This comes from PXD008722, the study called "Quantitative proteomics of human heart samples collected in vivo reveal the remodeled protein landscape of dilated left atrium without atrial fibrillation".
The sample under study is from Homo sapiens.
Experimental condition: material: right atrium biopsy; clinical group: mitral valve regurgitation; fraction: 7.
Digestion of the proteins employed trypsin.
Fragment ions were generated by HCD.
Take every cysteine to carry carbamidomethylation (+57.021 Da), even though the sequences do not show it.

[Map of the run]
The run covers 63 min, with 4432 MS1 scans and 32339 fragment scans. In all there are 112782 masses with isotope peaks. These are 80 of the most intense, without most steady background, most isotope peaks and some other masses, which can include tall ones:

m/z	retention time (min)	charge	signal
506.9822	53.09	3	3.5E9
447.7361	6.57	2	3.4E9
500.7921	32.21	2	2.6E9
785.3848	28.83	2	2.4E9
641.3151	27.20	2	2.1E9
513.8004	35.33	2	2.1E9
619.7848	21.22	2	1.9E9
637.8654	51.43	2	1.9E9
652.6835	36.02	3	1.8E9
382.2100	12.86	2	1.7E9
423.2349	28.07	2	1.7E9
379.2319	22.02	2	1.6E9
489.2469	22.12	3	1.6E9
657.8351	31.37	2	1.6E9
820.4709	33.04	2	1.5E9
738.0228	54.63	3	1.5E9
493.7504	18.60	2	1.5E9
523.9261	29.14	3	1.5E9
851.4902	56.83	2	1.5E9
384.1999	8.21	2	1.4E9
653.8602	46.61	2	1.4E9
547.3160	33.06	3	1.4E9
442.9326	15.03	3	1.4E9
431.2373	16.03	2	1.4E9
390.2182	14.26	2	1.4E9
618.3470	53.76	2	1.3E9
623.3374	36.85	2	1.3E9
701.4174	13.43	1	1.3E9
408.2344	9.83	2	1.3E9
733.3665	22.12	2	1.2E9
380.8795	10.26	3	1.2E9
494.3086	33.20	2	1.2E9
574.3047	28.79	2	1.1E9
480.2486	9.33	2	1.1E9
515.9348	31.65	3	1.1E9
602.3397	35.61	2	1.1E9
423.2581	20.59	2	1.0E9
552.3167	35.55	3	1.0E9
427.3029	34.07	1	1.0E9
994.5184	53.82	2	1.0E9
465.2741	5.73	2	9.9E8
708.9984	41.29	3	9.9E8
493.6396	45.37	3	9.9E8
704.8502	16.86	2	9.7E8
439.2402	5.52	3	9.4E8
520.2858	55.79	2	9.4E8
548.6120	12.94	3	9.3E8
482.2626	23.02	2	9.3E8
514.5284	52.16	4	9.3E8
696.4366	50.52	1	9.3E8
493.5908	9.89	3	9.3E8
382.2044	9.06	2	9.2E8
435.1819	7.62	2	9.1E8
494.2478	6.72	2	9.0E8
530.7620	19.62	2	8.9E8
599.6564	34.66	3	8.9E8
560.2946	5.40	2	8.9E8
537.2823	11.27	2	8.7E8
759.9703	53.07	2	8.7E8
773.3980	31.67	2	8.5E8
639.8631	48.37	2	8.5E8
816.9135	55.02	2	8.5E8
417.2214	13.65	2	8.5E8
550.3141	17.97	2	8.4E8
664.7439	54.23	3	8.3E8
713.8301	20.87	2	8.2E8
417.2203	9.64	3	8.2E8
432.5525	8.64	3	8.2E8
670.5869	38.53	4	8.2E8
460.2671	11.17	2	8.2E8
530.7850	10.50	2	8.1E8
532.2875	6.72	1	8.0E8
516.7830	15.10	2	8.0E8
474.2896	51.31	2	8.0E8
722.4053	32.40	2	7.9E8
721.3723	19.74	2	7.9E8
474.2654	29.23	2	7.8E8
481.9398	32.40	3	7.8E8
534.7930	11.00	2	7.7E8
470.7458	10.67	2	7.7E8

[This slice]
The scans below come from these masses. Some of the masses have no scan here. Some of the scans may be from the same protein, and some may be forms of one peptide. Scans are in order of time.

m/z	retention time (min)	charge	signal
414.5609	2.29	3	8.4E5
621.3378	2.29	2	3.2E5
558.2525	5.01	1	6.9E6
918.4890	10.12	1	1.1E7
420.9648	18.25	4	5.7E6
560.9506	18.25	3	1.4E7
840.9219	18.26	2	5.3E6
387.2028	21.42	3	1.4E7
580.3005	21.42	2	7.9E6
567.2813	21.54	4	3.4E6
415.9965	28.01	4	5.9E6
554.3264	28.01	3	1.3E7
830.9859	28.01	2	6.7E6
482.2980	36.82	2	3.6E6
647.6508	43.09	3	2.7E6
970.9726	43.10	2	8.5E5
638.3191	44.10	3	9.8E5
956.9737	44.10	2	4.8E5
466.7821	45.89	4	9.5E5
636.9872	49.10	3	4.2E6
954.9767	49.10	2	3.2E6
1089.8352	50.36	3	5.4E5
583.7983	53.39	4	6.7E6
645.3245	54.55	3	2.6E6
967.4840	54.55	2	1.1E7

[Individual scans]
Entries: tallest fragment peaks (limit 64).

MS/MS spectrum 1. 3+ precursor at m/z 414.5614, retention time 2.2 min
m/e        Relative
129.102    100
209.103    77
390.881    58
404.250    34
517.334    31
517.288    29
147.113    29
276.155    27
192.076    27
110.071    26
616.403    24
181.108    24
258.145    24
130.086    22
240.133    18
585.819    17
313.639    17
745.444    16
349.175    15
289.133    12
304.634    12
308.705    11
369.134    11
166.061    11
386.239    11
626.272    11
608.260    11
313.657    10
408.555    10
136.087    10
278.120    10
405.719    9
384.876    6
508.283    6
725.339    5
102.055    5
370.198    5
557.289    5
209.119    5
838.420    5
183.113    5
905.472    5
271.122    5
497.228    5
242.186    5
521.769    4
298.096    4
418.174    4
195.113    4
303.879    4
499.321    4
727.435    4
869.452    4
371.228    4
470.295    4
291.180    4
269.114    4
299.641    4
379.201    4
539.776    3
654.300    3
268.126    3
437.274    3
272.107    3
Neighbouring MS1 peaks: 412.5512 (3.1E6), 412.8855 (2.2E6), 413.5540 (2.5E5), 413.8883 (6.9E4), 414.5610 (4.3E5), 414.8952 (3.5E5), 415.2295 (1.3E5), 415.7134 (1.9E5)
Top hit: AHCKEVIKEK (0.99)
Fragment ions: imm. E at 102.055 | imm. H at 110.071 | y1-H2O at 129.102 | y1-NH3 at 130.086 | y1 at 147.113 | a2 at 181.108 | b2 at 209.103 | internal-IK at 242.186 | y2-H2O at 258.145 | y2 at 276.155 | internal-CK at 289.133 | internal-HC at 298.096 | b5-H2O²⁺ at 304.634 | y5²⁺ at 308.705 | b5²⁺ at 313.639 | b3 at 369.134 | internal-IKE at 371.228 | y3-H2O at 386.239 | y9³⁺ at 390.881 | y3 at 404.250 | p-H2O³⁺ at 408.555 | internal-CKE at 418.174 | y7²⁺ at 437.274 | internal-KEVI at 470.295 | b4 at 497.228 | y4-H2O at 499.321 | y8-H2O²⁺ at 508.283 | y8²⁺ at 517.288 | y4 at 517.334 | b9-NH3²⁺ at 539.776 | y9²⁺ at 585.819 | b5-H2O at 608.260 | y5 at 616.403 | b5 at 626.272 | b6 at 725.339 | y6-H2O at 727.435 | y6 at 745.444 | b7 at 838.420

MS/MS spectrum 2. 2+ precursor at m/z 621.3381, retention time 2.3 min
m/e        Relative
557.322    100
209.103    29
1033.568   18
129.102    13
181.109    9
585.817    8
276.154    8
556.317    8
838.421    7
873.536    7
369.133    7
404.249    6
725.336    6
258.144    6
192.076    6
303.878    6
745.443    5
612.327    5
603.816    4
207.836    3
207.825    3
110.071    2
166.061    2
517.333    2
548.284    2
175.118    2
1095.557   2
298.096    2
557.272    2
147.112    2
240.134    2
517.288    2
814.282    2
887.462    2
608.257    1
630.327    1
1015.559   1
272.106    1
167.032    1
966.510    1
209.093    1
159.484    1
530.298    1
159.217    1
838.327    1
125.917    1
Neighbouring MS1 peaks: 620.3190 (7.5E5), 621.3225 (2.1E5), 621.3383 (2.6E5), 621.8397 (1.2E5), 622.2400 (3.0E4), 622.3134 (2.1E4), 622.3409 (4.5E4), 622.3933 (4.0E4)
Same neutral mass as scan 1, at another charge and at about the same time. Shared peaks include scan 1's b7, y1, y2, y3, y4, y6, y8²⁺ and y9²⁺.
Top hit: AHCKEVIKEK (0.99)
Fragment ions: imm. H at 110.071 | y1-H2O at 129.102 | y1 at 147.112 | a2 at 181.109 | b2 at 209.103 | y2-H2O at 258.144 | y2 at 276.154 | internal-HC at 298.096 | b3 at 369.133 | y3 at 404.249 | y8²⁺ at 517.288 | y4 at 517.333 | b9²⁺ at 548.284 | y9²⁺ at 585.817 | b5-H2O at 608.257 | p-H2O²⁺ at 612.327 | b6 at 725.336 | y6 at 745.443 | b7 at 838.421 | y7 at 873.536 | b8 at 966.510 | y8-H2O at 1015.559 | y8 at 1033.568 | b9 at 1095.557

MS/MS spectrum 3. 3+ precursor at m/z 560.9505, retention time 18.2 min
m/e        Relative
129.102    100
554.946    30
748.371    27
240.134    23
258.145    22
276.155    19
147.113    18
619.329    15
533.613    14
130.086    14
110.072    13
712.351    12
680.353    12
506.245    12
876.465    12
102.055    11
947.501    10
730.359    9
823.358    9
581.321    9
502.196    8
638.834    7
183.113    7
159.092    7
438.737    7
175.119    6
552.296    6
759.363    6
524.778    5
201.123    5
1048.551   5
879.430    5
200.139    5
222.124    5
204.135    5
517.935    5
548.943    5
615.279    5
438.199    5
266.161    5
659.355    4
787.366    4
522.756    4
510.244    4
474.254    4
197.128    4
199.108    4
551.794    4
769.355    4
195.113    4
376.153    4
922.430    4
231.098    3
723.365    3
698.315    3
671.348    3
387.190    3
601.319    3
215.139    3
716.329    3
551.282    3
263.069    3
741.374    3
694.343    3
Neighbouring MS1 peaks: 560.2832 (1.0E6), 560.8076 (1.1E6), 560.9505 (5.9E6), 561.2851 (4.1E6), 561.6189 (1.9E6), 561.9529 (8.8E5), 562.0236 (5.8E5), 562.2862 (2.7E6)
Top hit: EKM[+15.9949]DLTAKELTEEK (0.99)
Fragment ions: a1 at 102.055 | y1-H2O at 129.102 | y1-NH3 at 130.086 | y1 at 147.113 | internal-LT-H2O at 197.128 | internal-AK at 200.139 | internal-LT at 215.139 | internal-TE at 231.098 | b2-H2O at 240.134 | b2 at 258.145 | internal-M[+15.9949]D at 263.069 | y2 at 276.155 | internal-M[+15.9949]DL at 376.153 | y3-H2O at 387.190 | y7²⁺ at 438.737 | y8²⁺ at 474.254 | b4-H2O at 502.196 | y4 at 506.245 | y13³⁺ at 517.935 | b9-H2O²⁺ at 522.756 | y9²⁺ at 524.778 | p-H2O³⁺ at 554.946 | y10²⁺ at 581.321 | y5-H2O at 601.319 | b5-H2O at 615.279 | y5 at 619.329 | y12-CH4SO²⁺ at 680.353 | b12-H2O²⁺ at 694.343 | y12²⁺ at 712.351 | b6-H2O at 716.329 | y6-H2O at 730.359 | b7-CH4SO at 741.374 | y6 at 748.371 | b7-H2O at 787.366 | y7 at 876.465 | y8 at 947.501 | y9 at 1048.551

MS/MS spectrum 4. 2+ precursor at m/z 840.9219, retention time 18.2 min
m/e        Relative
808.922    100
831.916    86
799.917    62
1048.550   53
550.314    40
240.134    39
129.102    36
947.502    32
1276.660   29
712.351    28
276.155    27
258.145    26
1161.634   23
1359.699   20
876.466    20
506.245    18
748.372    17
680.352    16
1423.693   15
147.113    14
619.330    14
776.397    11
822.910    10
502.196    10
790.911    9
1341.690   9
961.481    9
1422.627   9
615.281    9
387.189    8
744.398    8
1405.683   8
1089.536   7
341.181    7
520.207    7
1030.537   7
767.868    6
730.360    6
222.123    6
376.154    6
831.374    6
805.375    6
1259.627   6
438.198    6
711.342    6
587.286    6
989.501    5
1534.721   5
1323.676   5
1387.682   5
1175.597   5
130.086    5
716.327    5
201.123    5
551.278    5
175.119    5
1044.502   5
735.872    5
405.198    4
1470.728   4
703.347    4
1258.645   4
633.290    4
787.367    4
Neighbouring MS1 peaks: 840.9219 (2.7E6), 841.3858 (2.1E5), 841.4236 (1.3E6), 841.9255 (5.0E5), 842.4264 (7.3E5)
Same neutral mass as scan 3, at another charge and at about the same time. Recurring here: scan 3's y2, y4, y5, y6, y7, y8, y9 and y12²⁺.
Top hit: EKM[+15.9949]DLTAKELTEEK (0.99)
Fragment ions: y1-H2O at 129.102 | y1-NH3 at 130.086 | y1 at 147.113 | b2-H2O at 240.134 | b2 at 258.145 | y2 at 276.155 | b3-CH4SO at 341.181 | internal-M[+15.9949]DL at 376.154 | y3-H2O at 387.189 | y3 at 405.198 | b4-H2O at 502.196 | y4 at 506.245 | b4 at 520.207 | b5-H2O at 615.281 | y5 at 619.330 | b5 at 633.290 | y12-CH4SO²⁺ at 680.352 | b12²⁺ at 703.347 | y12²⁺ at 712.351 | b6-H2O at 716.327 | y6-H2O at 730.360 | y13-CH4SO²⁺ at 744.398 | y6 at 748.372 | b13²⁺ at 767.868 | y13²⁺ at 776.397 | b7-H2O at 787.367 | b7 at 805.375 | p-CH4SO²⁺ at 808.922 | p-H2O²⁺ at 831.916 | y7 at 876.466 | y8 at 947.502 | y9-H2O at 1030.537 | b9-H2O at 1044.502 | y9 at 1048.550 | y10 at 1161.634 | b10 at 1175.597 | b11-NH3 at 1259.627 | b12-CH4SO at 1341.690 | y12-CH4SO at 1359.699 | b12-H2O at 1387.682 | b12 at 1405.683 | y12 at 1423.693 | b13-CH4SO at 1470.728 | b13 at 1534.721

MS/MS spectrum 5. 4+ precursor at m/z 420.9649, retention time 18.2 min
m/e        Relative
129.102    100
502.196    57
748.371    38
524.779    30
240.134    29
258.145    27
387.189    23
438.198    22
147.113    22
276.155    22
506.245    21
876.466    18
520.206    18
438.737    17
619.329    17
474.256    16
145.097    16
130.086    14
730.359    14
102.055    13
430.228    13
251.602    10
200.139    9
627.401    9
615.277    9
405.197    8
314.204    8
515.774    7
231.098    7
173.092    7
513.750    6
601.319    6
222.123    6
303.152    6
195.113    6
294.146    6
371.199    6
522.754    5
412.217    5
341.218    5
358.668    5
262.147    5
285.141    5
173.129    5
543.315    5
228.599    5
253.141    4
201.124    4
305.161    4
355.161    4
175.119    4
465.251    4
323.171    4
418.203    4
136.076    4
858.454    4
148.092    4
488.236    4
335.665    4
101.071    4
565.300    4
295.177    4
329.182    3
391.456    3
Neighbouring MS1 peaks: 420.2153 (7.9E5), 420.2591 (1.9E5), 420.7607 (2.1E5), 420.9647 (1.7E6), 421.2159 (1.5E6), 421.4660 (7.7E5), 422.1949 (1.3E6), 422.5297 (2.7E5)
Same neutral mass as scan 3, in a different charge state and at about the same time. The peaks in common include scan 3's y2, y4, y5, y6, y7, y7²⁺, y8²⁺ and y9²⁺.
Top hit: EKM[+15.9949]DLTAKELTEEK (0.99)
Fragment ions: a1 at 102.055 | y1-H2O at 129.102 | y1-NH3 at 130.086 | internal-TA-CO at 145.097 | y1 at 147.113 | internal-TA at 173.092 | internal-AK at 200.139 | internal-TE at 231.098 | b2-H2O at 240.134 | b4-H2O²⁺ at 251.602 | b2 at 258.145 | y2 at 276.155 | internal-AKE at 329.182 | b6-H2O²⁺ at 358.668 | y3-H2O at 387.189 | y3 at 405.197 | y7-NH3²⁺ at 430.228 | y7²⁺ at 438.737 | y8-H2O²⁺ at 465.251 | y8²⁺ at 474.256 | y4-H2O at 488.236 | b4-H2O at 502.196 | y4 at 506.245 | y9-H2O²⁺ at 515.774 | b4 at 520.206 | b9-H2O²⁺ at 522.754 | y9²⁺ at 524.779 | y5-H2O at 601.319 | b5-H2O at 615.277 | y5 at 619.329 | y6-H2O at 730.359 | y6 at 748.371 | y7-H2O at 858.454 | y7 at 876.466

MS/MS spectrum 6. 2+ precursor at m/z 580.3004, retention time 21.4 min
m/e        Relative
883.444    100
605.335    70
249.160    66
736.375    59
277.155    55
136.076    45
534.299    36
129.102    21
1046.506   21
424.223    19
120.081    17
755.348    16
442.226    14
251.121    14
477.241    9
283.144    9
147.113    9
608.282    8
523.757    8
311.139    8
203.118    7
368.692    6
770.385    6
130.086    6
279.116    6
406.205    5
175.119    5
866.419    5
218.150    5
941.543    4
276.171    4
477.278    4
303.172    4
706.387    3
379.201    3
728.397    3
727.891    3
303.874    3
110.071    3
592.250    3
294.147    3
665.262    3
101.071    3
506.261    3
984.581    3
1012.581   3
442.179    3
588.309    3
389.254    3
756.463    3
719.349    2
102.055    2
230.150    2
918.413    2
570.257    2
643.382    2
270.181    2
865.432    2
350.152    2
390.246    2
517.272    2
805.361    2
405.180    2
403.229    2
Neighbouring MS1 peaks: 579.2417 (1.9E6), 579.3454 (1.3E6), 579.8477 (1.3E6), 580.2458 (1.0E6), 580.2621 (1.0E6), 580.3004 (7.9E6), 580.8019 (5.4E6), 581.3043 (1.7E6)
Top hit: IYFMAGSSRK (0.99)
Fragment ions: imm. F at 120.081 | y1-H2O at 129.102 | y1-NH3 at 130.086 | imm. Y at 136.076 | y1 at 147.113 | a2 at 249.160 | internal-FM-CO at 251.121 | b2 at 277.155 | internal-FM at 279.116 | internal-YF-CO at 283.144 | y6²⁺ at 303.172 | internal-YF at 311.139 | internal-FMA at 350.152 | y7²⁺ at 368.692 | y3 at 390.246 | b3 at 424.223 | internal-YFM at 442.179 | y8²⁺ at 442.226 | y4 at 477.278 | y5-NH3 at 517.272 | y9²⁺ at 523.757 | y5 at 534.299 | y6-NH3 at 588.309 | y6 at 605.335 | y7-NH3 at 719.349 | y7 at 736.375 | y8-H2O at 865.432 | y8-NH3 at 866.419 | y8 at 883.444 | y9 at 1046.506

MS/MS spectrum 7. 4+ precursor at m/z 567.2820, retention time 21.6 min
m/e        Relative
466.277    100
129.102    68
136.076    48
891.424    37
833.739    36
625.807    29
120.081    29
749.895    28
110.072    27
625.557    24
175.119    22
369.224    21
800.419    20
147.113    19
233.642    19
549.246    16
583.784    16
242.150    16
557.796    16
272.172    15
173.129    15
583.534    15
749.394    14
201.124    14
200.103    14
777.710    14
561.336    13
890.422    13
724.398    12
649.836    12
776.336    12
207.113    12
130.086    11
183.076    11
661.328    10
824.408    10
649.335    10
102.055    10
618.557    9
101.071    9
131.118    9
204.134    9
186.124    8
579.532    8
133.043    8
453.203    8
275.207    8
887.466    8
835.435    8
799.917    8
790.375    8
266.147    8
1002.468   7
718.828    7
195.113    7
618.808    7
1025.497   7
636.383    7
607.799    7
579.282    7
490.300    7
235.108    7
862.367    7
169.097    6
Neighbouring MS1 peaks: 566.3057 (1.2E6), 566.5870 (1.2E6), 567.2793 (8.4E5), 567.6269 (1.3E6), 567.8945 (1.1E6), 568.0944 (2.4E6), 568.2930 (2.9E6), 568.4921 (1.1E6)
Top hit: AQAYQTGKDISTN[+0.9840]YYASQKK (0.35); or AQAYQ[+0.9840]TGKDISTNYYASQKK (0.35); or AQAYQTGKDISTNYYASQKK picked at isotope +1 (0.05)
Fragment ions under the best match: imm. Q at 101.071 | y1-H2O at 129.102 | y1-NH3 at 130.086 | imm. Y at 136.076 | y1 at 147.113 | b2-NH3 at 183.076 | b2 at 200.103 | y2 at 275.207 | y4 at 490.300 | y5 at 561.336 | y6 at 724.398 | y7 at 887.466 | y18-NH3²⁺ at 1025.497

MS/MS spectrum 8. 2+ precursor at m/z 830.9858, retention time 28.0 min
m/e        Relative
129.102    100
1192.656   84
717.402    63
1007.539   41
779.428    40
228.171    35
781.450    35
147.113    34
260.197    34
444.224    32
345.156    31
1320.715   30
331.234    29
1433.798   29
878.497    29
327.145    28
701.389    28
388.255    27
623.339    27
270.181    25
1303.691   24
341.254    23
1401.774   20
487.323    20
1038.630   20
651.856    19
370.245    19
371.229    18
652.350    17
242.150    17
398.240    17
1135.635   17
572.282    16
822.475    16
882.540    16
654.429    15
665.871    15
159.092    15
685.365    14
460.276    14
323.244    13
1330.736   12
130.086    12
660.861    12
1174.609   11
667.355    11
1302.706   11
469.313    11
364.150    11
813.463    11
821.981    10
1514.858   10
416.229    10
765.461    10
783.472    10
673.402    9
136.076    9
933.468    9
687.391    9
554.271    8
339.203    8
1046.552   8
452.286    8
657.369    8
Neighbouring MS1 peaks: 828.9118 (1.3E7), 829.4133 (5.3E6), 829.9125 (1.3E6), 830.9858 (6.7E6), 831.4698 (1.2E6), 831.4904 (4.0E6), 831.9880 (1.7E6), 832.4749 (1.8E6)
Top hit: VKLQGKEVGVYEALK (0.99)
Fragment ions: y1-H2O at 129.102 | y1-NH3 at 130.086 | imm. Y at 136.076 | y1 at 147.113 | b2 at 228.171 | internal-LQ at 242.150 | y2 at 260.197 | b3-H2O at 323.244 | y3 at 331.234 | b3 at 341.254 | internal-YEA at 364.150 | internal-KLQ at 370.245 | b4-NH3 at 452.286 | y4 at 460.276 | b4 at 469.313 | y5 at 623.339 | y12-H2O²⁺ at 651.856 | y12-NH3²⁺ at 652.350 | b6 at 654.429 | y12²⁺ at 660.861 | b12²⁺ at 665.871 | b13²⁺ at 701.389 | y13²⁺ at 717.402 | b7-H2O at 765.461 | y7 at 779.428 | y14²⁺ at 781.450 | b7 at 783.472 | p-H2O²⁺ at 821.981 | p-NH3²⁺ at 822.475 | y8 at 878.497 | b8 at 882.540 | y9 at 1007.539 | b10 at 1038.630 | y10 at 1135.635 | y11 at 1192.656 | y12-H2O at 1302.706 | y12-NH3 at 1303.691 | y12 at 1320.715 | b12 at 1330.736 | b13 at 1401.774 | y13 at 1433.798 | b14 at 1514.858

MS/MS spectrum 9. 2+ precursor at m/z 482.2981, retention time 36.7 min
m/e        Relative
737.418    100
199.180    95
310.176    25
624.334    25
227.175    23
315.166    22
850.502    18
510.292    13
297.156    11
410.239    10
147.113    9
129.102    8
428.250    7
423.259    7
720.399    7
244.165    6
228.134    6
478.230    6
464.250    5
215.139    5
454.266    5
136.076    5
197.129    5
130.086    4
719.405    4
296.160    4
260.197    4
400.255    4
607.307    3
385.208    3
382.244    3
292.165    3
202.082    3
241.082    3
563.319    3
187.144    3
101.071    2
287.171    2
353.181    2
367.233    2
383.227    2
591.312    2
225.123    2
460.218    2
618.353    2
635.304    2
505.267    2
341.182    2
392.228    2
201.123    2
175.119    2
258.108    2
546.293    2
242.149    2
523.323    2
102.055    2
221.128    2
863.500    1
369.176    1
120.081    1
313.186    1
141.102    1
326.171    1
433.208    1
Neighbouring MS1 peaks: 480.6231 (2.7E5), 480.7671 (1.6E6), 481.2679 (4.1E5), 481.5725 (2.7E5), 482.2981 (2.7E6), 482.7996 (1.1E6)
Top hit: LIINSLYK (0.99)
Fragment ions: y1-H2O at 129.102 | y1-NH3 at 130.086 | imm. Y at 136.076 | y1 at 147.113 | a2 at 199.180 | internal-SL at 201.123 | internal-NS at 202.082 | b2 at 227.175 | internal-IN at 228.134 | y2-H2O at 292.165 | internal-INS-H2O at 297.156 | y2 at 310.176 | internal-INS at 315.166 | y3 at 423.259 | internal-IINS at 428.250 | internal-NSLY at 478.230 | y4 at 510.292 | b5-H2O at 523.323 | y5-NH3 at 607.307 | y5 at 624.334 | y6-H2O at 719.405 | y6-NH3 at 720.399 | y6 at 737.418 | y7 at 850.502

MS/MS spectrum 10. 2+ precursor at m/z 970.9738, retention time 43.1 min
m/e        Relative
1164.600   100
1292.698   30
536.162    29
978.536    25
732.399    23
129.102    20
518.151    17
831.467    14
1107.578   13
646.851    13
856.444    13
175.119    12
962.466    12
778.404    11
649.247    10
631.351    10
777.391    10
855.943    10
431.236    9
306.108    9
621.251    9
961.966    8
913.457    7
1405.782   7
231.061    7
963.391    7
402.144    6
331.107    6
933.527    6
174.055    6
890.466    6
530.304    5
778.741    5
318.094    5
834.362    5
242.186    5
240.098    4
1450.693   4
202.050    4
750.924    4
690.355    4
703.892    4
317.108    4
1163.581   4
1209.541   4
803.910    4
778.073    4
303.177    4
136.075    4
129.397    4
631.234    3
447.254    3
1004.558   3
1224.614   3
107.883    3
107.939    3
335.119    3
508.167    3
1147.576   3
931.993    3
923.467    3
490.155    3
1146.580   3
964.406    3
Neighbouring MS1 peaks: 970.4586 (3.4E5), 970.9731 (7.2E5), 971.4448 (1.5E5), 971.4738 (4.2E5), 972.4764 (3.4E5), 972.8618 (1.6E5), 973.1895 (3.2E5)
Top hit: DDSW[+31.9898]LKGEFVTTVQQR (0.90)
Fragment ions: y1 at 175.119 | b2 at 231.061 | internal-LK at 242.186 | y2 at 303.177 | internal-SW[+31.9898] at 306.108 | b3 at 318.094 | y3 at 431.236 | a4 at 508.167 | b4-H2O at 518.151 | y4 at 530.304 | b4 at 536.162 | a5 at 621.251 | b5-H2O at 631.234 | y5 at 631.351 | y11²⁺ at 646.851 | b5 at 649.247 | y6 at 732.399 | y13-NH3²⁺ at 803.910 | y7 at 831.467 | b7 at 834.362 | y14²⁺ at 855.943 | y14²⁺ M+1 at 856.444 | y15²⁺ at 913.457 | p-H2O²⁺ at 961.966 | p-NH3²⁺ at 962.466 | y8 at 978.536 | y9 at 1107.578 | y10-H2O at 1146.580 | y10-NH3 at 1147.576 | y10 at 1164.600 | b10 at 1209.541 | y11 at 1292.698 | y12 at 1405.782

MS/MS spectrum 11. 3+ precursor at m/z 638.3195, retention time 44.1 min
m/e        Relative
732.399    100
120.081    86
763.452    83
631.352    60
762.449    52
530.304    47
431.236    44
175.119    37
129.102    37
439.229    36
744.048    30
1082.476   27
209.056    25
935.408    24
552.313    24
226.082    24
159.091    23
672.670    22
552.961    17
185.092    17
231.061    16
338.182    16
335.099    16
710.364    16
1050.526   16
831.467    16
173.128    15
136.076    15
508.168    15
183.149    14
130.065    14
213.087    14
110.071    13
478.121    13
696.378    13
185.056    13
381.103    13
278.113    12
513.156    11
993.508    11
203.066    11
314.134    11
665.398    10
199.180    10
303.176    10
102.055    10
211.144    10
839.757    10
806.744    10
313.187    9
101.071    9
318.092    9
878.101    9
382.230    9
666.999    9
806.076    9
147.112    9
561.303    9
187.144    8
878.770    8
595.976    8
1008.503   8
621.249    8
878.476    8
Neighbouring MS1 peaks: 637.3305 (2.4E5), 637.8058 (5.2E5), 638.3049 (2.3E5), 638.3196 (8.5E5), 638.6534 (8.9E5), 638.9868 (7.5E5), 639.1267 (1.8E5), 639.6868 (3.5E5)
Against scan 10, the neutral mass is about 28.00 Da lighter. Recurring here: scan 10's b3, y1, y2, y3, y4, y5, y6 and y7. Shifted by that mass: scan 10's b4 to 508.168, b5 to 621.249.
Top hit: DDSW[+3.9949]LKGEFVTTVQQR (0.90)
Fragment ions: imm. Q at 101.071 | imm. E at 102.055 | imm. F at 120.081 | imm. W at 159.091 | y1 at 175.119 | a2 at 203.066 | b2 at 231.061 | internal-SW[+3.9949] at 278.113 | y2 at 303.176 | b3 at 318.092 | y3 at 431.236 | b4 at 508.168 | y4 at 530.304 | b5 at 621.249 | y5 at 631.352 | y6 at 732.399 | y7 at 831.467 | b8 at 935.408 | b9 at 1082.476

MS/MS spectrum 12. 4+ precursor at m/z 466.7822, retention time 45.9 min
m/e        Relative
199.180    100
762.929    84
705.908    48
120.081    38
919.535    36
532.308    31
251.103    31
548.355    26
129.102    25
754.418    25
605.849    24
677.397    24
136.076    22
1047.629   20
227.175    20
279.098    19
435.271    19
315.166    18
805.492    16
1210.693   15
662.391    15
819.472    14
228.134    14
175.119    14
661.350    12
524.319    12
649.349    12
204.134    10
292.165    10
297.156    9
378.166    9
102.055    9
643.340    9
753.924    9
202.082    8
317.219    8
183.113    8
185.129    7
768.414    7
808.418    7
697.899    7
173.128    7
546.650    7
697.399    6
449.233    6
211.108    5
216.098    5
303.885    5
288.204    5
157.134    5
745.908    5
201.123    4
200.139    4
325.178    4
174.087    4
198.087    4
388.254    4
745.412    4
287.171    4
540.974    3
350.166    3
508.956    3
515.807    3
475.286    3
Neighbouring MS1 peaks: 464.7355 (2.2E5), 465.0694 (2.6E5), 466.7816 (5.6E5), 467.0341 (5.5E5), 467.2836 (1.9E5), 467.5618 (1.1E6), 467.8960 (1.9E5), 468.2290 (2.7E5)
Relative to scan 9, this peptide measures about 900.52 Da heavier. The peaks in common include that scan's b2. Shifted by that mass: scan 9's y1 to 1047.629 (y8 here), y2 to 1210.693 (y9 here).
Top hit: LIINSLYKNKEIFLR (0.99)
Fragment ions: imm. E at 102.055 | imm. F at 120.081 | imm. Y at 136.076 | internal-SL-CO at 173.128 | internal-NS-CO at 174.087 | y1 at 175.119 | internal-SL-H2O at 183.113 | a2 at 199.180 | internal-IN-CO at 200.139 | internal-SL at 201.123 | internal-NS at 202.082 | b2 at 227.175 | internal-IN at 228.134 | y2 at 288.204 | internal-YK at 292.165 | internal-INS-H2O at 297.156 | internal-INS at 315.166 | y3 at 435.271 | y12³⁺ at 508.956 | y8-NH3²⁺ at 515.807 | y8²⁺ at 524.319 | y13³⁺ at 546.650 | y4 at 548.355 | y9²⁺ at 605.849 | y10²⁺ at 662.391 | y5 at 677.397 | y11-NH3²⁺ at 697.399 | y11-NH3²⁺ M+1 at 697.899 | y11²⁺ at 705.908 | y12-H2O²⁺ at 753.924 | y12-NH3²⁺ at 754.418 | y12²⁺ at 762.929 | y6 at 805.492 | y13²⁺ at 819.472 | y7 at 919.535 | y8 at 1047.629 | y9 at 1210.693
Likely interfering peptide: DYVSQFEGSALGK, charge 3, m/z 467.56; its peaks: y2 at 204.134 | b2 at 279.098 | y3 at 317.219 | b3 at 378.166 | y4 at 388.254 | y5 at 475.286 | y6 at 532.308 | y7 at 661.350 | y8 at 808.418

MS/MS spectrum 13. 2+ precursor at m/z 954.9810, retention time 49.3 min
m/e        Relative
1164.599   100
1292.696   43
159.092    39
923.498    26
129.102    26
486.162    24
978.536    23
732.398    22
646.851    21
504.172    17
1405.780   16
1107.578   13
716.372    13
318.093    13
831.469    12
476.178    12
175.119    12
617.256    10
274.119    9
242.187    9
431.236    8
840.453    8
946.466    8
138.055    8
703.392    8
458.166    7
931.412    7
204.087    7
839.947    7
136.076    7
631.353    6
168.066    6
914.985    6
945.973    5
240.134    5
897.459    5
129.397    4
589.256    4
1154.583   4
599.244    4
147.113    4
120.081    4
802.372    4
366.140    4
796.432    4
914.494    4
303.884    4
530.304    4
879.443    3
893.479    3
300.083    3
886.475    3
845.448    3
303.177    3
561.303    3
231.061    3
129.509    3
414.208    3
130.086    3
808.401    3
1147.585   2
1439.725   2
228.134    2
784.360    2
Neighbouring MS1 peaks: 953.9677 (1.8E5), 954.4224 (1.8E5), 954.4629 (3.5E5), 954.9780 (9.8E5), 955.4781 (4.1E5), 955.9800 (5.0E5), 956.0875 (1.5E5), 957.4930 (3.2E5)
Compared with scan 11, this peptide measures about 3.99 Da lighter. The peaks in common include scan 11's b3, y1, y2, y3, y4, y5, y6 and y7. Shifted by that mass: that scan's b4 to 504.172, b5 to 617.256, b8 to 931.412.
Top hit: DDSWLKGEFVTTVQQR (0.99)
Fragment ions: imm. F at 120.081 | imm. W at 159.092 | y1 at 175.119 | internal-VQ at 228.134 | b2 at 231.061 | internal-LK at 242.187 | internal-SW at 274.119 | b3-H2O at 300.083 | y2 at 303.177 | b3 at 318.093 | y3-NH3 at 414.208 | y3 at 431.236 | a4 at 476.178 | b4-H2O at 486.162 | b4 at 504.172 | y4 at 530.304 | b5-H2O at 599.244 | b5 at 617.256 | y5 at 631.353 | y11²⁺ at 646.851 | y12²⁺ at 703.392 | y6 at 732.398 | b7-H2O at 784.360 | y13²⁺ at 796.432 | b7 at 802.372 | y7 at 831.469 | y14²⁺ at 839.947 | y14²⁺ M+1 at 840.453 | y15²⁺ at 897.459 | b8 at 931.412 | p-H2O²⁺ at 945.973 | p-NH3²⁺ at 946.466 | y8 at 978.536 | y9 at 1107.578 | y10 at 1164.599 | y11 at 1292.696 | y12 at 1405.780

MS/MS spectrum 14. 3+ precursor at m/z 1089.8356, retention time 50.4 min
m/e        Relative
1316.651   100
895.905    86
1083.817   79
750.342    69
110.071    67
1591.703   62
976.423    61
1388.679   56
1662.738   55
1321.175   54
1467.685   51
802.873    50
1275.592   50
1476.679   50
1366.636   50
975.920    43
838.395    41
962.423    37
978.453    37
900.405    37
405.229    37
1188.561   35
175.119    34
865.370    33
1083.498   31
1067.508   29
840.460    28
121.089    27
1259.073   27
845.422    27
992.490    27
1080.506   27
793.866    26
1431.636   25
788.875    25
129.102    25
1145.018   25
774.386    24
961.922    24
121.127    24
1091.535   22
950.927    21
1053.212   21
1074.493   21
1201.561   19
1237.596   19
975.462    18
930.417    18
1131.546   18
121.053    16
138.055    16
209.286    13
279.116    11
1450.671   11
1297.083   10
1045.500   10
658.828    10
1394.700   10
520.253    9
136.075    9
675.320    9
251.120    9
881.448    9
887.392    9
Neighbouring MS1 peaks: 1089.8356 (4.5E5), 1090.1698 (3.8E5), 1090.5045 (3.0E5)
Top hit: RQNFEVAFSSAETHADCPQLLDTEDMVR picked at isotope +1 (0.99)
Fragment ions: imm. H at 110.071 | y1 at 175.119 | y3 at 405.229 | y4 at 520.253 | y11²⁺ at 658.828 | b5 at 675.320 | y6 at 750.342 | b6 at 774.386 | b14-H2O²⁺ at 793.866 | b14²⁺ at 802.873 | b15²⁺ at 838.395 | b7 at 845.422 | y7 at 865.370 | b16-NH3²⁺ at 887.392 | b16²⁺ at 895.905 | y15²⁺ at 900.405 | y16²⁺ at 950.927 | b8-NH3 at 975.462 | b17²⁺ at 975.920 | b17²⁺ M+1 at 976.423 | y8 at 978.453 | b8 at 992.490 | p-H2O³⁺ at 1083.498 | p-NH3³⁺ at 1083.817 | y9 at 1091.535 | b20²⁺ at 1145.018 | b21²⁺ at 1201.561 | b11 at 1237.596 | b22²⁺ at 1259.073 | y11 at 1316.651 | b12 at 1366.636 | b25²⁺ at 1431.636 | b13 at 1467.685 | y12 at 1476.679 | y13 at 1591.703 | y14 at 1662.738

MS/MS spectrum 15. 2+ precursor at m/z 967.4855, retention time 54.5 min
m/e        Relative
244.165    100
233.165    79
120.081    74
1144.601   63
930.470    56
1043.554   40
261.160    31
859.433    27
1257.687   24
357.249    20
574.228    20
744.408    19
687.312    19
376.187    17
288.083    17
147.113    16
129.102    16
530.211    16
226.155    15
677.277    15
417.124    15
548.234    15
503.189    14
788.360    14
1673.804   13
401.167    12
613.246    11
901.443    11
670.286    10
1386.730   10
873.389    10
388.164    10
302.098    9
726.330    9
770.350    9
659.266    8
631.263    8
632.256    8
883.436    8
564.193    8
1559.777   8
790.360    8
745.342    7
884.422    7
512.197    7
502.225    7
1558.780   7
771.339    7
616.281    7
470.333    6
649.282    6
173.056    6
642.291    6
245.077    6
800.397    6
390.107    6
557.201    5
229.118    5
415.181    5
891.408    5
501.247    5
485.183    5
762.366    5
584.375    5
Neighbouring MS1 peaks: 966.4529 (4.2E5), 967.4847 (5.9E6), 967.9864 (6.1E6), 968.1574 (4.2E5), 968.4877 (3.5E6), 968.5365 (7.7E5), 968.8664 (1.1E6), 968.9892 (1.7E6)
Top hit: FLDGDELTLADCNLLPK (0.99)
Fragment ions: imm. F at 120.081 | y1-H2O at 129.102 | y1 at 147.113 | internal-DG at 173.056 | y2-H2O at 226.155 | internal-LD at 229.118 | a2 at 233.165 | y2 at 244.165 | internal-DE at 245.077 | b2 at 261.160 | internal-DGD at 288.083 | internal-GDE at 302.098 | y3 at 357.249 | b3 at 376.187 | internal-CNL at 388.164 | internal-DCN at 390.107 | internal-LDGD at 401.167 | internal-GDEL at 415.181 | internal-DGDE at 417.124 | y4 at 470.333 | internal-CNLL at 501.247 | internal-DCNL at 503.189 | b5 at 548.234 | y5 at 584.375 | a6 at 649.282 | b6-H2O at 659.266 | b6 at 677.277 | y6 at 744.408 | a7 at 762.366 | b7 at 790.360 | y7 at 859.433 | b8 at 891.408 | y8 at 930.470 | y9 at 1043.554 | y10 at 1144.601 | y11 at 1257.687 | y12 at 1386.730 | y14 at 1558.780 | y14 M+1 at 1559.777 | y15 at 1673.804

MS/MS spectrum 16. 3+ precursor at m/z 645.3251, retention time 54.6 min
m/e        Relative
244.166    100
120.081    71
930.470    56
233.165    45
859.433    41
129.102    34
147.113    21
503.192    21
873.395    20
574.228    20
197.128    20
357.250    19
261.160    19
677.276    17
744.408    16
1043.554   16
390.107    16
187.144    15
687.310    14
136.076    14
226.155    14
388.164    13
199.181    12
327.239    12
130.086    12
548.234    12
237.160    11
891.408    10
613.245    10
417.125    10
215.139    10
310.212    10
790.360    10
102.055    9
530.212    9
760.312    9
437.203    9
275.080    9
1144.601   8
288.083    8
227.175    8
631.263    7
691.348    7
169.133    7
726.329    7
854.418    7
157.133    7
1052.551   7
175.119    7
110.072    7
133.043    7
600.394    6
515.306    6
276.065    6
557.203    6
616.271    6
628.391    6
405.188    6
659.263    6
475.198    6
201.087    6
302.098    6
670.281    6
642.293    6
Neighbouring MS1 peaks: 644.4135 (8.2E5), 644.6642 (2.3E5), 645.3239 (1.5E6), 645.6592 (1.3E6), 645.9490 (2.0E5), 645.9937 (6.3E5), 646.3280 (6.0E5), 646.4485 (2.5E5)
The same neutral mass as scan 15, in a different charge state and at about the same time. The peaks in common include scan 15's y1, y2, y3, y6, y7, y8, y9 and y10.
Top hit: FLDGDELTLADCNLLPK (0.99)
Fragment ions: imm. E at 102.055 | imm. F at 120.081 | y1-H2O at 129.102 | y1-NH3 at 130.086 | imm. C(cam) at 133.043 | y1 at 147.113 | internal-LT-CO at 187.144 | internal-LT-H2O at 197.128 | internal-LL-CO at 199.181 | internal-LT at 215.139 | y2-H2O at 226.155 | internal-LL at 227.175 | a2 at 233.165 | y2 at 244.166 | b2 at 261.160 | internal-CN at 275.080 | internal-DC at 276.065 | internal-DGD at 288.083 | internal-GDE at 302.098 | y3 at 357.250 | internal-CNL at 388.164 | internal-DCN at 390.107 | internal-DGDE at 417.125 | internal-DCNL at 503.192 | b5 at 548.234 | b6-H2O at 659.263 | b6 at 677.276 | y6 at 744.408 | b7 at 790.360 | y7 at 859.433 | b8-H2O at 873.395 | b8 at 891.408 | y8 at 930.470 | y9 at 1043.554 | y10 at 1144.601

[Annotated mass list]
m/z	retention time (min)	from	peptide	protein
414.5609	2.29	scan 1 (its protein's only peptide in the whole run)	AHCKEVIKEK	ENY2 (rests on one peptide)
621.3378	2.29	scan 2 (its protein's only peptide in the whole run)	AHCKEVIKEK	ENY2 (rests on one peptide)
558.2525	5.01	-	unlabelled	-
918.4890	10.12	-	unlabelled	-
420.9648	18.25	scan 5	EKM[+15.9949]DLTAKELTEEK	MDH1
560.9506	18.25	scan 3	EKM[+15.9949]DLTAKELTEEK	MDH1
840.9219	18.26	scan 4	EKM[+15.9949]DLTAKELTEEK	MDH1
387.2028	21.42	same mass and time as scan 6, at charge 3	IYFMAGSSRK	HSP90B1
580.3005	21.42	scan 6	IYFMAGSSRK	HSP90B1
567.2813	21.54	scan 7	AQAYQTGKDISTN[+0.9840]YYASQKK (only a guess)	HSP90B1, if the peptide is right
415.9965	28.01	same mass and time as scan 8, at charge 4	VKLQGKEVGVYEALK	MDH1
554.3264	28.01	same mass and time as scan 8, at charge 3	VKLQGKEVGVYEALK	MDH1
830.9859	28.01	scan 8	VKLQGKEVGVYEALK	MDH1
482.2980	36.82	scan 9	LIINSLYK	HSP90B1
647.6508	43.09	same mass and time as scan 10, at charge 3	DDSW[+31.9898]LKGEFVTTVQQR	MDH1
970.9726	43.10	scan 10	DDSW[+31.9898]LKGEFVTTVQQR	MDH1
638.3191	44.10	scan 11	DDSW[+3.9949]LKGEFVTTVQQR	MDH1
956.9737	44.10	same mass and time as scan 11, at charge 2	DDSW[+3.9949]LKGEFVTTVQQR	MDH1
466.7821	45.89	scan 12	LIINSLYKNKEIFLR	HSP90B1
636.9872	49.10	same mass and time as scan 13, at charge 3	DDSWLKGEFVTTVQQR	MDH1
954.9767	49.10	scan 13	DDSWLKGEFVTTVQQR	MDH1
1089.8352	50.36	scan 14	RQNFEVAFSSAETHADCPQLLDTEDMVR picked at isotope +1	a variant or close relative of SMTN
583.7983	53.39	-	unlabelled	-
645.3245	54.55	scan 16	FLDGDELTLADCNLLPK	CLIC5 (or a close relative)
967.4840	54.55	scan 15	FLDGDELTLADCNLLPK	CLIC5 (or a close relative)

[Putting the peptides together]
- Scans 3, 4, 5, 8, 10, 11 and 13: 3 peptides of Malate dehydrogenase, cytoplasmic (MDH1, P40925). These scans cover residues 200-230 and 311-324 of its 334 residues.
- Scans 6, 9 and 12: 3 peptides of Endoplasmin (HSP90B1, P14625). These scans cover residues 88-102 and 538-547 of its 803 residues. Scan 7 may belong here too.